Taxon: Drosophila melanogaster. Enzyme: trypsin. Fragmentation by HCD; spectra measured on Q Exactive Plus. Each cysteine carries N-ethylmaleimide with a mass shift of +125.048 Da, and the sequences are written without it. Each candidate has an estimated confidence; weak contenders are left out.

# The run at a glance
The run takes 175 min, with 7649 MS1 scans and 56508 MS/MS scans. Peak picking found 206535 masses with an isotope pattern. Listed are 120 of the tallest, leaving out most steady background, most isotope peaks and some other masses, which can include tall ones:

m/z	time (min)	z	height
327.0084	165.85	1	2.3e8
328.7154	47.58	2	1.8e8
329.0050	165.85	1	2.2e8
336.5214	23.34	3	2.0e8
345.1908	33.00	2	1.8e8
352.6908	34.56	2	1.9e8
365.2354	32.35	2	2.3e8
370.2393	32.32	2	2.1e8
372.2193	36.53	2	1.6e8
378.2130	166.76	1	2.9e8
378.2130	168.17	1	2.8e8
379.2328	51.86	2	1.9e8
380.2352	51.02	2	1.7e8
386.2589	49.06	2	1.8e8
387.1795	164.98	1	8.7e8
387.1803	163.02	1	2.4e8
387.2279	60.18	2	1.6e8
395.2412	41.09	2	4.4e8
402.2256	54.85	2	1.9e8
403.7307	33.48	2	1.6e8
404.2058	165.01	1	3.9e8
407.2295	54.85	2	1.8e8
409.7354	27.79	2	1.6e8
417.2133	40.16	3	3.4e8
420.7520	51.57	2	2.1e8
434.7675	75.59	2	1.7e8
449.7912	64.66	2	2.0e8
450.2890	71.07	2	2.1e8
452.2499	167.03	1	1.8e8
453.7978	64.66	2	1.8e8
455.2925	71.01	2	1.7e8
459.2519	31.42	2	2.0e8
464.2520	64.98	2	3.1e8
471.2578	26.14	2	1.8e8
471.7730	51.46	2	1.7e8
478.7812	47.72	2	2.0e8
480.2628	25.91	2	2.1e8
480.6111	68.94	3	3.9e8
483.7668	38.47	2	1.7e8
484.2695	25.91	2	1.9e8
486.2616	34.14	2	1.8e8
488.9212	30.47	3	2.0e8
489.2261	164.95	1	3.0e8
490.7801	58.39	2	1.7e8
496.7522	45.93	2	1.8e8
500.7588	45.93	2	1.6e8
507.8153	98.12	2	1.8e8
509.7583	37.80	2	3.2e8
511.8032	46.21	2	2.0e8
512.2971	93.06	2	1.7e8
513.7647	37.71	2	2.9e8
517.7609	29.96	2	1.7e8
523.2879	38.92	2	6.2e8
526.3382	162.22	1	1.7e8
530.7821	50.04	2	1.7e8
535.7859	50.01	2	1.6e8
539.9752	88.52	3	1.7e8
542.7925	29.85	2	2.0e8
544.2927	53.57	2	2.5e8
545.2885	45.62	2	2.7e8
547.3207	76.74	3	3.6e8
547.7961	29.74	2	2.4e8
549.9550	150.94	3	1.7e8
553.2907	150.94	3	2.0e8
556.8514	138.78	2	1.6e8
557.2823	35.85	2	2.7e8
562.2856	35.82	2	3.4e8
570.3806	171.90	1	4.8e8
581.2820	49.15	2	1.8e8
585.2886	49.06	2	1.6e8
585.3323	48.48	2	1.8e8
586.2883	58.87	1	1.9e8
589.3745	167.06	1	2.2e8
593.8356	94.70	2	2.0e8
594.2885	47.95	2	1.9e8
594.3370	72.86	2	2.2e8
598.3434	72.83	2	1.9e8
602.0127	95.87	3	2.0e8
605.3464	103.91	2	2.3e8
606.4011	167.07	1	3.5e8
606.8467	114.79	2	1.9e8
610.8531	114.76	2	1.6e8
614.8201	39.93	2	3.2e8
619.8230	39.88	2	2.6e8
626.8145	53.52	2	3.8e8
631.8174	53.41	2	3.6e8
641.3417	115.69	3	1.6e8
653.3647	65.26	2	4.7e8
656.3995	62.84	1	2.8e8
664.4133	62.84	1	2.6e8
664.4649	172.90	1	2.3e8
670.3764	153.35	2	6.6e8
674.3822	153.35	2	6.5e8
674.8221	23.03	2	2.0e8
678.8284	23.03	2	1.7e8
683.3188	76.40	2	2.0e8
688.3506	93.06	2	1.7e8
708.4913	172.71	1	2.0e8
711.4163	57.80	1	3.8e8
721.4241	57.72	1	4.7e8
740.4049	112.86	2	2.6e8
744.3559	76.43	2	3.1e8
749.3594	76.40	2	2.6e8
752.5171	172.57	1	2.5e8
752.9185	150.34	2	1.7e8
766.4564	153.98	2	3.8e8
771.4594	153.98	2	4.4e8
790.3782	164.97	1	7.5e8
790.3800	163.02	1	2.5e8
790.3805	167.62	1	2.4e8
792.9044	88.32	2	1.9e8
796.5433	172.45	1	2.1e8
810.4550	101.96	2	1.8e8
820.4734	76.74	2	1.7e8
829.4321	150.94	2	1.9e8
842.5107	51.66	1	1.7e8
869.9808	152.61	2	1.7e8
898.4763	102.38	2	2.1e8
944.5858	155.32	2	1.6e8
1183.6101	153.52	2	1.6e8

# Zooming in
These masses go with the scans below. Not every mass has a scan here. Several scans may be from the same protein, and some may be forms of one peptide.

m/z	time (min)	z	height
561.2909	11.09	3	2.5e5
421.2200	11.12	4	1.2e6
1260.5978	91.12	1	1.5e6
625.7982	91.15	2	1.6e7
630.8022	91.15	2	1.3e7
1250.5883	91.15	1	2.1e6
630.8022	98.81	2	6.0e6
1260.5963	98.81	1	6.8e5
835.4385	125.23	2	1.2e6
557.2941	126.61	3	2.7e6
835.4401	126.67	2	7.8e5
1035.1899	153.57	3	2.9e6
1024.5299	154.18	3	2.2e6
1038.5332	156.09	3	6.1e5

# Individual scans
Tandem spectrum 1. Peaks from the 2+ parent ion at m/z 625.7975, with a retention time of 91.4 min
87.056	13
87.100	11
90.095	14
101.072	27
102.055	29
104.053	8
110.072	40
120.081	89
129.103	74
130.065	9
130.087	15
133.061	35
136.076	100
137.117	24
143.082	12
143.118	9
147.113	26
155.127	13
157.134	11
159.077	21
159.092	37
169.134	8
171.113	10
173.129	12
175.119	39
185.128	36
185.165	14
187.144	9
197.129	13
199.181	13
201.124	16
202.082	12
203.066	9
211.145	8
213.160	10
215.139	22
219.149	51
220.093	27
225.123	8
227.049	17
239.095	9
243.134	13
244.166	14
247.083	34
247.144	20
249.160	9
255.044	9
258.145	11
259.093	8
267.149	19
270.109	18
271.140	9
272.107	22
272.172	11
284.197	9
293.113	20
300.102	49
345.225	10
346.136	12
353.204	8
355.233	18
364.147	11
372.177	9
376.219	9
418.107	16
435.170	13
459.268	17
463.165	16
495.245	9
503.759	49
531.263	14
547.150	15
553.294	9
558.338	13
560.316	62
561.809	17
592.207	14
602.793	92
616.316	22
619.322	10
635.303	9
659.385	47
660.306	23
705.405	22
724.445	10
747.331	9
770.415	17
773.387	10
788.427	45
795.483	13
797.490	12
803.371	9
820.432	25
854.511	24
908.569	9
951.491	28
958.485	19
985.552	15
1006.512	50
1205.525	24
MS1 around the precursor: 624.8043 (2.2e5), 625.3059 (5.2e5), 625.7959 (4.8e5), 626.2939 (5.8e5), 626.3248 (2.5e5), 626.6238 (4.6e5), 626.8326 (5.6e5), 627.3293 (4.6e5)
Labelled peaks: y1 (175.119), y3 (345.225), y4 (459.268), y5 (560.316), y6 (659.385), y7 (788.427), y8 (951.491), b2 (300.102), b3 (463.165), b4 (592.207), y7-H2O (770.415), a2 (272.107), a3 (435.170), imm N (87.056), imm E (102.055), imm Y (136.076)
Leading candidate: CAYEVTNAVR
Match confidence: firm
Other contenders: none

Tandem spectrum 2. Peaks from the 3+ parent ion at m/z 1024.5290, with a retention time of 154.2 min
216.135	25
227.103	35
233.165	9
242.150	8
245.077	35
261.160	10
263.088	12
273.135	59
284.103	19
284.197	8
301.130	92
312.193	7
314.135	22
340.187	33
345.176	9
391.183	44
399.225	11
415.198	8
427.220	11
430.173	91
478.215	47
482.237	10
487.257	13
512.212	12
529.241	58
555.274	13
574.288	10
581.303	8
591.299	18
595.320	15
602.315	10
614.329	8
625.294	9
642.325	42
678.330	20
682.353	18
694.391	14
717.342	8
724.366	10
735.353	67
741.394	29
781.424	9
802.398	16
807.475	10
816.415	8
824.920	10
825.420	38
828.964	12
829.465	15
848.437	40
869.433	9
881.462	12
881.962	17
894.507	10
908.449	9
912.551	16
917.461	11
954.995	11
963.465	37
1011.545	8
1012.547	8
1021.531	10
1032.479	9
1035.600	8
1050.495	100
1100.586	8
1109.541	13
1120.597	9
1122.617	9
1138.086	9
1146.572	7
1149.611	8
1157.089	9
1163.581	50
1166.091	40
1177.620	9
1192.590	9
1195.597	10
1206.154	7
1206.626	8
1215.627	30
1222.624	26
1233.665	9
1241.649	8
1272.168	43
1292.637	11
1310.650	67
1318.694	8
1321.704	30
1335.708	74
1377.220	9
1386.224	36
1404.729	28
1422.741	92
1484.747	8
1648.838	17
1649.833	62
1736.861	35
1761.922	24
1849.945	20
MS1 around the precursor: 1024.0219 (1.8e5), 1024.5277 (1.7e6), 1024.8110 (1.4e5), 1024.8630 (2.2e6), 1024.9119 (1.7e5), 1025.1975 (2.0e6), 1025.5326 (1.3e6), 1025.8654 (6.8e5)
Labelled peaks: y2 (263.088), y3 (391.183), y4 (478.215), y5 (591.299), y6 (678.330), y7 (735.353), y8 (848.437), y9 (963.465), y9++ (482.237), y10 (1050.495), y11 (1163.581), y12 (1310.650), y15 (1649.833), y15++ (825.420), y16 (1736.861), y17 (1849.945), y22++ (1166.091), y23++ (1215.627), y24++ (1272.168), y25++ (1321.704), y26++ (1386.224), b2 (301.130), b3 (430.173), b4 (529.241), b5 (642.325), b6 (741.394), b10 (1109.541), b10++ (555.274), b11 (1222.624), b12 (1335.708), b13 (1422.741), b15 (1648.838), b15++ (824.920), b16 (1761.922), b16++ (881.462), b17++ (954.995), b18++ (1011.545), y2-H2O (245.077), y7-H2O (717.342), y10-H2O (1032.479), y12-H2O (1292.637), y22-H2O++ (1157.089), y23-H2O++ (1206.626), y26-H2O++ (1377.220), b2-NH3 (284.103), b4-NH3 (512.212), b5-NH3 (625.294), b6-NH3 (724.366), b13-H2O (1404.729), b15-NH3++ (816.415), a2 (273.135), a5 (614.329), internal SK (216.135), internal PE (227.103), internal IF-CO (233.165), internal IF (261.160), internal SPE (314.135), internal PEI (340.187), internal SKE (345.176), internal WEV (415.198), internal LSPE (427.220), internal PEIF (487.257), b16++ M+1 (881.962)
Leading candidate: NWEVLVGSSHILSPEIFLSDLGSLSKED
Match confidence: firm
Other contenders: none

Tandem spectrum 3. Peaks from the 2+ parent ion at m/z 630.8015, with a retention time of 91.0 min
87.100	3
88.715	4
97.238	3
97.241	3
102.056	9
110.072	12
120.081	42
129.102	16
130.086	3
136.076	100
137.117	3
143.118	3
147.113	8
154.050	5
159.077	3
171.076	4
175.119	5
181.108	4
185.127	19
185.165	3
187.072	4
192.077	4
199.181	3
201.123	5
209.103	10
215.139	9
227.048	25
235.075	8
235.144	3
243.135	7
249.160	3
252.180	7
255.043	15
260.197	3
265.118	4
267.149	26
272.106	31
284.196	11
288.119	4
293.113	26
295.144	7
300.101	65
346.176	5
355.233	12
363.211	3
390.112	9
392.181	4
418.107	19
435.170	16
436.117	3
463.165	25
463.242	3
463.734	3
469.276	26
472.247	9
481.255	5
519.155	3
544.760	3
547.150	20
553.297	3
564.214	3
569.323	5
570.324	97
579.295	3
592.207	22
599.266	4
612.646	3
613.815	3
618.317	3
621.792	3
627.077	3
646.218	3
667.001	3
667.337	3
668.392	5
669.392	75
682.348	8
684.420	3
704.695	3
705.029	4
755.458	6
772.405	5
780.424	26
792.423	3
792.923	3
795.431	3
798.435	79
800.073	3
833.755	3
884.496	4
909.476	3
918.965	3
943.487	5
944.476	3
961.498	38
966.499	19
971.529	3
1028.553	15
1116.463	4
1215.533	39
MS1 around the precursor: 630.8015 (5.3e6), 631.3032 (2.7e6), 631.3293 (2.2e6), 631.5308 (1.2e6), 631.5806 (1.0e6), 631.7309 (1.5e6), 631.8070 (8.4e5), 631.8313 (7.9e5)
Compared with scan 1, this peptide measures about 10.01 Da heavier. The peaks in common include scan 1's b2, b3 and b4. Shifted by that mass: scan 1's y1 to 185.127, y3 to 355.233, y4 to 469.276, y5 to 570.324, y6 to 669.392.
Labelled peaks: y1 (185.127), y2 (284.196), y3 (355.233), y4 (469.276), y5 (570.324), y6 (669.392), y7 (798.435), y8 (961.498), y8++ (481.255), b2 (300.101), b3 (463.165), b4 (592.207), y5-NH3 (553.297), y7-H2O (780.424), y8-H2O (943.487), y8-NH3 (944.476), y8-H2O++ (472.247), a2 (272.106), a3 (435.170), a4 (564.214), parent-H2O++ (621.792), internal VT (201.123), internal YE-CO (265.118), internal YE (293.113), internal YEV (392.181), imm E (102.056), imm Y (136.076)
Leading candidate: CAYEVTNAVR(+10)
Match confidence: firm
Other contenders: none

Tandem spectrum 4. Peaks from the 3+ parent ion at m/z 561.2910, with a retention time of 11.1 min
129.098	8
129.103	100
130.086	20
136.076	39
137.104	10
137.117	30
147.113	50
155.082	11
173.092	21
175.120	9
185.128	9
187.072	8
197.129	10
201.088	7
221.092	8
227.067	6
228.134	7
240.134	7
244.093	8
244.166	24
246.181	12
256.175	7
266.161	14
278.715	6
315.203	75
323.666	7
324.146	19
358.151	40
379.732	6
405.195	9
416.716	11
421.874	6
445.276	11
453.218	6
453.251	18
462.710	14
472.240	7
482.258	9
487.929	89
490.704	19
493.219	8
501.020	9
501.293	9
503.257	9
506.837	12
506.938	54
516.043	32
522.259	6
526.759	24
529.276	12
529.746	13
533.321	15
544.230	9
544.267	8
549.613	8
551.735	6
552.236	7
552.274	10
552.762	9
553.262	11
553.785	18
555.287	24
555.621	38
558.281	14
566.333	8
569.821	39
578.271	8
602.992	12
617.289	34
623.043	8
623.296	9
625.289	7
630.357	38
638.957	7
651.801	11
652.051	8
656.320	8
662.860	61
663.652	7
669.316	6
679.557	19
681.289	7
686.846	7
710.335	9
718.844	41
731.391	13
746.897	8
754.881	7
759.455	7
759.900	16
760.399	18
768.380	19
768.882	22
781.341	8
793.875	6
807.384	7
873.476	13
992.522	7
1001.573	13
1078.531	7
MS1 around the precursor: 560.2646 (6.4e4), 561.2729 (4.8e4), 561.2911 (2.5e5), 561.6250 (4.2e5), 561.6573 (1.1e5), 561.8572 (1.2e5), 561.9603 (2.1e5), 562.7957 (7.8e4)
Labelled peaks: y1 (147.113), y2 (246.181), y4 (445.276), y6 (630.357), y7++ (379.732), y8 (873.476), y9 (1001.573), y9++ (501.293), y10++ (569.821), y11++ (662.860), y12++ (731.391), y12+++ (487.929), y13++ (759.900), y13+++ (506.938), b2 (221.092), b3 (358.151), b4 (544.230), b5 (681.289), b6++ (405.195), b7++ (462.710), b8++ (526.759), b12++ (718.844), b13++ (768.380), y1-H2O (129.103), y1-NH3 (130.086), b12-NH3++ (710.335), parent-H2O+++ (555.287), parent-NH3+++ (555.621), imm Y (136.076), y13++ M+1 (760.399), b13++ M+1 (768.882)
Leading candidate: YGHWHKDKGQAQVK
Match confidence: firm
Other contenders: none

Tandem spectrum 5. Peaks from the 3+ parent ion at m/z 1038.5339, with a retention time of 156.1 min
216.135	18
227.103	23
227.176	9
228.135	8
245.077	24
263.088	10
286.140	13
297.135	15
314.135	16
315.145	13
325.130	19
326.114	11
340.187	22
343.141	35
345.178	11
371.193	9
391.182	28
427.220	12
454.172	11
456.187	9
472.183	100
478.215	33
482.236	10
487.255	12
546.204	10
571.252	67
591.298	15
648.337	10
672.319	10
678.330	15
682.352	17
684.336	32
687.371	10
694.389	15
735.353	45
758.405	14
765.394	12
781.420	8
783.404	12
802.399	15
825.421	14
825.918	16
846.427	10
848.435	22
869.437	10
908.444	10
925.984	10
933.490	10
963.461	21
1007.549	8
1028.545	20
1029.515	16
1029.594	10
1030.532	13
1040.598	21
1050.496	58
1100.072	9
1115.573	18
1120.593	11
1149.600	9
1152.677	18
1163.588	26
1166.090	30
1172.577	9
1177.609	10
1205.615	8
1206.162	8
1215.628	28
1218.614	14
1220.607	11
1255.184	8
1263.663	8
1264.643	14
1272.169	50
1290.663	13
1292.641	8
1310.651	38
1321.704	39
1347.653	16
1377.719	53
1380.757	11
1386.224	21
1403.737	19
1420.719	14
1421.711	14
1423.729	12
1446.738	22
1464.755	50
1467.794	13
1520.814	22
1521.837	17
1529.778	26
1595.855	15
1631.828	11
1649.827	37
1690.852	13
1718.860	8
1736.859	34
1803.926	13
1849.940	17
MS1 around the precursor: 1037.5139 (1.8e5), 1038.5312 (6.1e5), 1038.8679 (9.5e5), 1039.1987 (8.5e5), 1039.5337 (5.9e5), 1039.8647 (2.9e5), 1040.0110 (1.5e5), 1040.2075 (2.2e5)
Labelled peaks: y2 (263.088), y3 (391.182), y4 (478.215), y5 (591.298), y6 (678.330), y7 (735.353), y8 (848.435), y9 (963.461), y9++ (482.236), y10 (1050.496), y11 (1163.588), y12 (1310.651), y13 (1423.729), y15 (1649.827), y15++ (825.421), y16 (1736.859), y17 (1849.940), y22++ (1166.090), y23++ (1215.628), y24++ (1272.169), y25++ (1321.704), y26++ (1386.224), b2 (343.141), b3 (472.183), b4 (571.252), b5 (684.336), b6 (783.404), b11 (1264.643), b12 (1377.719), b13 (1464.755), b15 (1690.852), b16 (1803.926), y2-H2O (245.077), y12-H2O (1292.641), y15-H2O (1631.828), y16-H2O (1718.860), y24-NH3++ (1263.663), b2-H2O (325.130), b2-NH3 (326.114), b3-H2O (454.172), b6-H2O (765.394), b13-H2O (1446.738), a2 (315.145), internal SK (216.135), internal PE (227.103), internal IL (227.176), internal DLG (286.140), internal SPE (314.135), internal PEI (340.187), internal SKE (345.178), internal LSPE (427.220), internal PEIF (487.255), internal PEIFLS (687.371), y15++ M+1 (825.918)
Leading candidate: (ac)-NWEVLVGSSHILSPEIFLSDLGSLSKED
Match confidence: speculative
Other contenders: none

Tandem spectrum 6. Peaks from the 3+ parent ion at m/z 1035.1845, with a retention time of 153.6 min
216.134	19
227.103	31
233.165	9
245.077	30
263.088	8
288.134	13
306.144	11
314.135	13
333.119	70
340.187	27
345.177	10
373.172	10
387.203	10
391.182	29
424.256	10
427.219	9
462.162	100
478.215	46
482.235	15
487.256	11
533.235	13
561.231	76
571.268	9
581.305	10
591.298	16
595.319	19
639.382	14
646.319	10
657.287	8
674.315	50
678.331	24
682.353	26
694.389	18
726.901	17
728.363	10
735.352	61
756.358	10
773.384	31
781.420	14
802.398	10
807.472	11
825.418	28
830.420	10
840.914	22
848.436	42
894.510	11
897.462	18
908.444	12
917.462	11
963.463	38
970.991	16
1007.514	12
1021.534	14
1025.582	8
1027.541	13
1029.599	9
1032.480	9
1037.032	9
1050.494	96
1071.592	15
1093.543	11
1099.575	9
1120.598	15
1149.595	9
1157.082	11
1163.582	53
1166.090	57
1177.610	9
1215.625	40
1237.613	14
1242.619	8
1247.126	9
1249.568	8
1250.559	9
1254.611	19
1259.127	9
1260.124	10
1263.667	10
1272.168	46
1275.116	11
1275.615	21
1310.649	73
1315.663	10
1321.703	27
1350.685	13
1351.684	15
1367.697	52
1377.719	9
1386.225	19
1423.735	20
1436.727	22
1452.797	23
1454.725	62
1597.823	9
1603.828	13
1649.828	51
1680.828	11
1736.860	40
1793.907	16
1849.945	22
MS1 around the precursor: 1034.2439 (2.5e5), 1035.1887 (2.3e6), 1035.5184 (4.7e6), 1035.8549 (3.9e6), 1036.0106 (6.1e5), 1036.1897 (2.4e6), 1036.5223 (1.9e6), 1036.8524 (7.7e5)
Relative to scan 2, the neutral mass is about 31.97 Da heavier. Recurring here: scan 2's y15++, y16, y17, y22++, y23++, y24++, y25++ and y26++. Moved by the same mass, divided by the ion's charge: that scan's b10++ to 571.268, b11 to 1254.611, b12 to 1367.697, b13 to 1454.725, b15 to 1680.828.
Labelled peaks: y2 (263.088), y3 (391.182), y4 (478.215), y5 (591.298), y6 (678.331), y7 (735.352), y8 (848.436), y9 (963.463), y9++ (482.235), y10 (1050.494), y11 (1163.582), y12 (1310.649), y13 (1423.735), y15 (1649.828), y15++ (825.418), y16 (1736.860), y17 (1849.945), y22++ (1166.090), y23++ (1215.625), y24++ (1272.168), y25++ (1321.703), y26++ (1386.225), b2 (333.119), b3 (462.162), b4 (561.231), b5 (674.315), b6 (773.384), b10++ (571.268), b11 (1254.611), b12 (1367.697), b13 (1454.725), b15 (1680.828), b15++ (840.914), b16 (1793.907), b16++ (897.462), b17++ (970.991), b18++ (1027.541), y2-H2O (245.077), y3-H2O (373.172), y10-H2O (1032.480), y22-H2O++ (1157.082), y26-NH3++ (1377.719), b5-NH3 (657.287), b6-NH3 (756.358), b13-H2O (1436.727), a4 (533.235), a5 (646.319), internal SK (216.134), internal PE (227.103), internal SPE (314.135), internal PEI (340.187), internal SKE (345.177), internal LSPE (427.219), internal PEIF (487.256)
Leading candidate: NW(diox)EVLVGSSHILSPEIFLSDLGSLSKED
Match confidence: good
Other contenders: none

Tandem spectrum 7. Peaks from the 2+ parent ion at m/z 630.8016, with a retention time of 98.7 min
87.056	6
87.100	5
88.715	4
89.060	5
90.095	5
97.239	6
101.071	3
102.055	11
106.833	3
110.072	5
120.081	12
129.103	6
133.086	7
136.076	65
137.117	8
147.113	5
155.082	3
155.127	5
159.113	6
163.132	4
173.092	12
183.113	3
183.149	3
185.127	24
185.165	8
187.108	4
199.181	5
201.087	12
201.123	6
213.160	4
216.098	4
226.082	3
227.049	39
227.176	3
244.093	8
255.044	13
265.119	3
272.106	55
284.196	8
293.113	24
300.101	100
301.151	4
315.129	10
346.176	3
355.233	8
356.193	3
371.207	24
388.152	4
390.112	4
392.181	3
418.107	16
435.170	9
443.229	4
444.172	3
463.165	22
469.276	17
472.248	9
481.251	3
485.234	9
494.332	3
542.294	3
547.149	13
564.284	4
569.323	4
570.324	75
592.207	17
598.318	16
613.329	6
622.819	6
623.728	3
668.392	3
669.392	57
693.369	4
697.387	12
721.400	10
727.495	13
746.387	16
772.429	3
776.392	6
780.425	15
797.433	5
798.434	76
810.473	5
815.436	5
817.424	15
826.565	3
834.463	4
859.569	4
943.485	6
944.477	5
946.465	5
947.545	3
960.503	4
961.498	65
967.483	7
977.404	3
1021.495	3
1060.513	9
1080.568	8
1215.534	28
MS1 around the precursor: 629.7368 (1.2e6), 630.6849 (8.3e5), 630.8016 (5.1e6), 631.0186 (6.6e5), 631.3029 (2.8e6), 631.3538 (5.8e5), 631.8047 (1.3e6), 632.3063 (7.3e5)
Same precursor as scan 3, but 8 min later. Recurring here: scan 3's y2, y3, y4, y5, y6, y7, y8 and y8++.
Labelled peaks: y1 (185.127), y2 (284.196), y3 (355.233), y4 (469.276), y5 (570.324), y6 (669.392), y7 (798.434), y8 (961.498), y8++ (481.251), b2 (300.101), b3 (463.165), b4 (592.207), b8 (977.404), y7-H2O (780.425), y8-H2O (943.485), y8-NH3 (944.477), y8-H2O++ (472.248), a2 (272.106), a3 (435.170), internal VT-H2O (183.113), internal VT (201.123), internal TN (216.098), internal YE-CO (265.119), internal YE (293.113), internal YEV (392.181), imm N (87.056), imm E (102.055), imm Y (136.076)
Leading candidate: CAYEVTNAVR(+10)
Match confidence: firm
Other contenders: none

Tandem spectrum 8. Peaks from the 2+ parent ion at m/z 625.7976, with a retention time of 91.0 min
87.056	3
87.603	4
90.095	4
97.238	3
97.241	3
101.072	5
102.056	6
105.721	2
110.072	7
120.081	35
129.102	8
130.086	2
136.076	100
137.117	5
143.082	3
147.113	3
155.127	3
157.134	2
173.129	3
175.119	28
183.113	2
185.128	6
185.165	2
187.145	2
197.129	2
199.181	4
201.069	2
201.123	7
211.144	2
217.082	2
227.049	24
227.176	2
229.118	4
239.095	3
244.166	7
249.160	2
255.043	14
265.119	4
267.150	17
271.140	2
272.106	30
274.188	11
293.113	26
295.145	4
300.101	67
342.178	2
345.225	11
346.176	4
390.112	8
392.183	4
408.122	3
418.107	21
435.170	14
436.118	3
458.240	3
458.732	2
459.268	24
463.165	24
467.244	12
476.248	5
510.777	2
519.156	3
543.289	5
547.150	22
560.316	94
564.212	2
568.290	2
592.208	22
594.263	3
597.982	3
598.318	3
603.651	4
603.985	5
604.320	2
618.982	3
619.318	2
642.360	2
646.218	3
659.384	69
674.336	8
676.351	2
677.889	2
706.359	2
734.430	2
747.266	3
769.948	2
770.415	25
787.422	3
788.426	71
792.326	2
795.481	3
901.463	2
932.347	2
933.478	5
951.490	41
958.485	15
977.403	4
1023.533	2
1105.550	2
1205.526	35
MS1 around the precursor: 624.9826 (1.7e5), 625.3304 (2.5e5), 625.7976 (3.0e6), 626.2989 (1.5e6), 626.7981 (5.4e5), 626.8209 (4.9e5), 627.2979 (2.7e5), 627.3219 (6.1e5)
The same precursor as scan 1 and at about the same time. The peaks in common include scan 1's b4, y1, y3, y4, y5, y6, y7 and y8.
Labelled peaks: y1 (175.119), y2 (274.188), y3 (345.225), y4 (459.268), y5 (560.316), y6 (659.384), y7 (788.426), y8 (951.490), y8++ (476.248), b2 (300.101), b3 (463.165), b4 (592.208), b6 (792.326), b8 (977.403), y5-NH3 (543.289), y6-NH3 (642.360), y7-H2O (770.415), y8-H2O (933.478), y8-H2O++ (467.244), a1 (201.069), a2 (272.106), a3 (435.170), a4 (564.212), internal VT-CO (173.129), internal VT-H2O (183.113), internal VT (201.123), internal EV (229.118), internal YE-CO (265.119), internal YE (293.113), internal YEV (392.183), imm N (87.056), imm E (102.056), imm Y (136.076)
Leading candidate: CAYEVTNAVR
Match confidence: firm
Other contenders: none

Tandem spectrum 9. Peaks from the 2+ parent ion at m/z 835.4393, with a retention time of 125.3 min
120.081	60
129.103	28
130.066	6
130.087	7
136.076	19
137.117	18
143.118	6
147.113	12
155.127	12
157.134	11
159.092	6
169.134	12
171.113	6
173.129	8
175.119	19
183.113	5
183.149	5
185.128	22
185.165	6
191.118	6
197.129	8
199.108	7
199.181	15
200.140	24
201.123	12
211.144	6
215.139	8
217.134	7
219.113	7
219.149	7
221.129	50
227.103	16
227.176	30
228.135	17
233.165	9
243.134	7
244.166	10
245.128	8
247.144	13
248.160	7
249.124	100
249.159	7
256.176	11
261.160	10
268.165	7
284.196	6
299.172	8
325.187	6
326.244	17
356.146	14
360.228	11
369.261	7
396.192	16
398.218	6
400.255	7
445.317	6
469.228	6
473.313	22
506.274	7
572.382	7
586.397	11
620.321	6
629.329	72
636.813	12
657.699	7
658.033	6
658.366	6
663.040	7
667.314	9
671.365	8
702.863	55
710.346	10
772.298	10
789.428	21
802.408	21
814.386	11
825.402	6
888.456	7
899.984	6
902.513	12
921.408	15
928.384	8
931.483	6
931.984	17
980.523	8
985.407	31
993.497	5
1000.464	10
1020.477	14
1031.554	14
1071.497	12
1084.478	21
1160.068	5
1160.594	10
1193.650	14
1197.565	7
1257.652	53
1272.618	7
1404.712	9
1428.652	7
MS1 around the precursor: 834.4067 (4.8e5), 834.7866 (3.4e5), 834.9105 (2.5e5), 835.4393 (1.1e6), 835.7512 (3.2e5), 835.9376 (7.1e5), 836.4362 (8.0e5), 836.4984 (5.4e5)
Labelled peaks: y1 (175.119), y6 (772.298), y8 (928.384), y9 (985.407), y10 (1084.478), y11 (1197.565), b2 (227.176), b3 (326.244), b4 (473.313), b5 (586.397), y9-CH4SO (921.408), y10-CH4SO (1020.477), a2 (199.181), a4 (445.317), imm F (120.081)
Leading candidate: LIVFIVGGVSM(ox)SEM(ox)R
Match confidence: firm
Other contenders: none

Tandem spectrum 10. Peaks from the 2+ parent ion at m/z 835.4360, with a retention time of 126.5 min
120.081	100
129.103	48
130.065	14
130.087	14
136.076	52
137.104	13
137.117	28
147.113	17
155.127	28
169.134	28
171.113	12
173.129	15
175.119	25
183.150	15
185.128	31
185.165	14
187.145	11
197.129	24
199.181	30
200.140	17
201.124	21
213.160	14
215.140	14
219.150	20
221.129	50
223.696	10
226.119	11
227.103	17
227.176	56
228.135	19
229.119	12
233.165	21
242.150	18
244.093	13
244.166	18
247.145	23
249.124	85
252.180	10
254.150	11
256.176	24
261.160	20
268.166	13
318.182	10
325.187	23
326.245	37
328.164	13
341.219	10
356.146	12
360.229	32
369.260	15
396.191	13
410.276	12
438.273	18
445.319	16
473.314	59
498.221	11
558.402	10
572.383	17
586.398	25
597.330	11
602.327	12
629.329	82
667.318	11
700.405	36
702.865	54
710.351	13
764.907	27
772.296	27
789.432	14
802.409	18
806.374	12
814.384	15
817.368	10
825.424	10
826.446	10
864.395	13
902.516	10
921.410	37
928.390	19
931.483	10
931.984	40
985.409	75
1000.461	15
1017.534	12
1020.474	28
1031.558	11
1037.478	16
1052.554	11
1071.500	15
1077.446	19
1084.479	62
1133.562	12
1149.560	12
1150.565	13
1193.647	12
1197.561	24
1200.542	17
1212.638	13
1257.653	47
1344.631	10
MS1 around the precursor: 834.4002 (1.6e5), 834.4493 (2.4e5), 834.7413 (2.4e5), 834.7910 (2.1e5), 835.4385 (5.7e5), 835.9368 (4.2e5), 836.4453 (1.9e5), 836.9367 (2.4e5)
Same precursor as scan 9. Shared peaks include that scan's b4, b5, y1, y6, y8, y9, y10 and y11.
Labelled peaks: y1 (175.119), y6 (772.296), y8 (928.390), y9 (985.409), y10 (1084.479), y11 (1197.561), y12 (1344.631), b2 (227.176), b3 (326.245), b4 (473.314), b5 (586.398), y8-CH4SO (864.395), y9-CH4SO (921.410), y10-CH4SO (1020.474), y11-CH4SO (1133.562), a2 (199.181), a4 (445.319), a5 (558.402), internal IVF (360.229), imm F (120.081)
Leading candidate: LIVFIVGGVSM(ox)SEM(ox)R
Match confidence: firm
Other contenders: none

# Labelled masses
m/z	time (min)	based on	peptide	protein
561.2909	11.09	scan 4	YGHWHKDKGQAQVK	Rop
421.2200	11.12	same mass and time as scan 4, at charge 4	YGHWHKDKGQAQVK	Rop
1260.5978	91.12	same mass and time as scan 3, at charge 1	CAYEVTNAVR(+10)	Rop
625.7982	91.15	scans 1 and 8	CAYEVTNAVR	Rop
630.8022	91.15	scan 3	CAYEVTNAVR(+10)	Rop
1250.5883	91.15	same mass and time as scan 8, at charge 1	CAYEVTNAVR	Rop
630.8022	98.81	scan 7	CAYEVTNAVR(+10)	Rop
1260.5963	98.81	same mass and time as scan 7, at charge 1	CAYEVTNAVR(+10)	Rop
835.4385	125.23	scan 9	LIVFIVGGVSM(ox)SEM(ox)R	Rop
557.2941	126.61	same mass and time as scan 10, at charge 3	LIVFIVGGVSM(ox)SEM(ox)R	Rop
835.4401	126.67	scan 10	LIVFIVGGVSM(ox)SEM(ox)R	Rop
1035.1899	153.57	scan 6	NW(diox)EVLVGSSHILSPEIFLSDLGSLSKED	Rop
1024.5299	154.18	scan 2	NWEVLVGSSHILSPEIFLSDLGSLSKED	Rop
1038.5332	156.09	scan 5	(ac)-NWEVLVGSSHILSPEIFLSDLGSLSKED (only a guess)	Rop, if the peptide is right

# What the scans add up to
- Scans 1, 2, 3, 4, 6, 7, 8, 9 and 10: 4 peptides of Protein ROP (Rop, Q07327). These scans cover residues 527-540 and 545-597 of its 597 residues. Scan 5 may belong here too.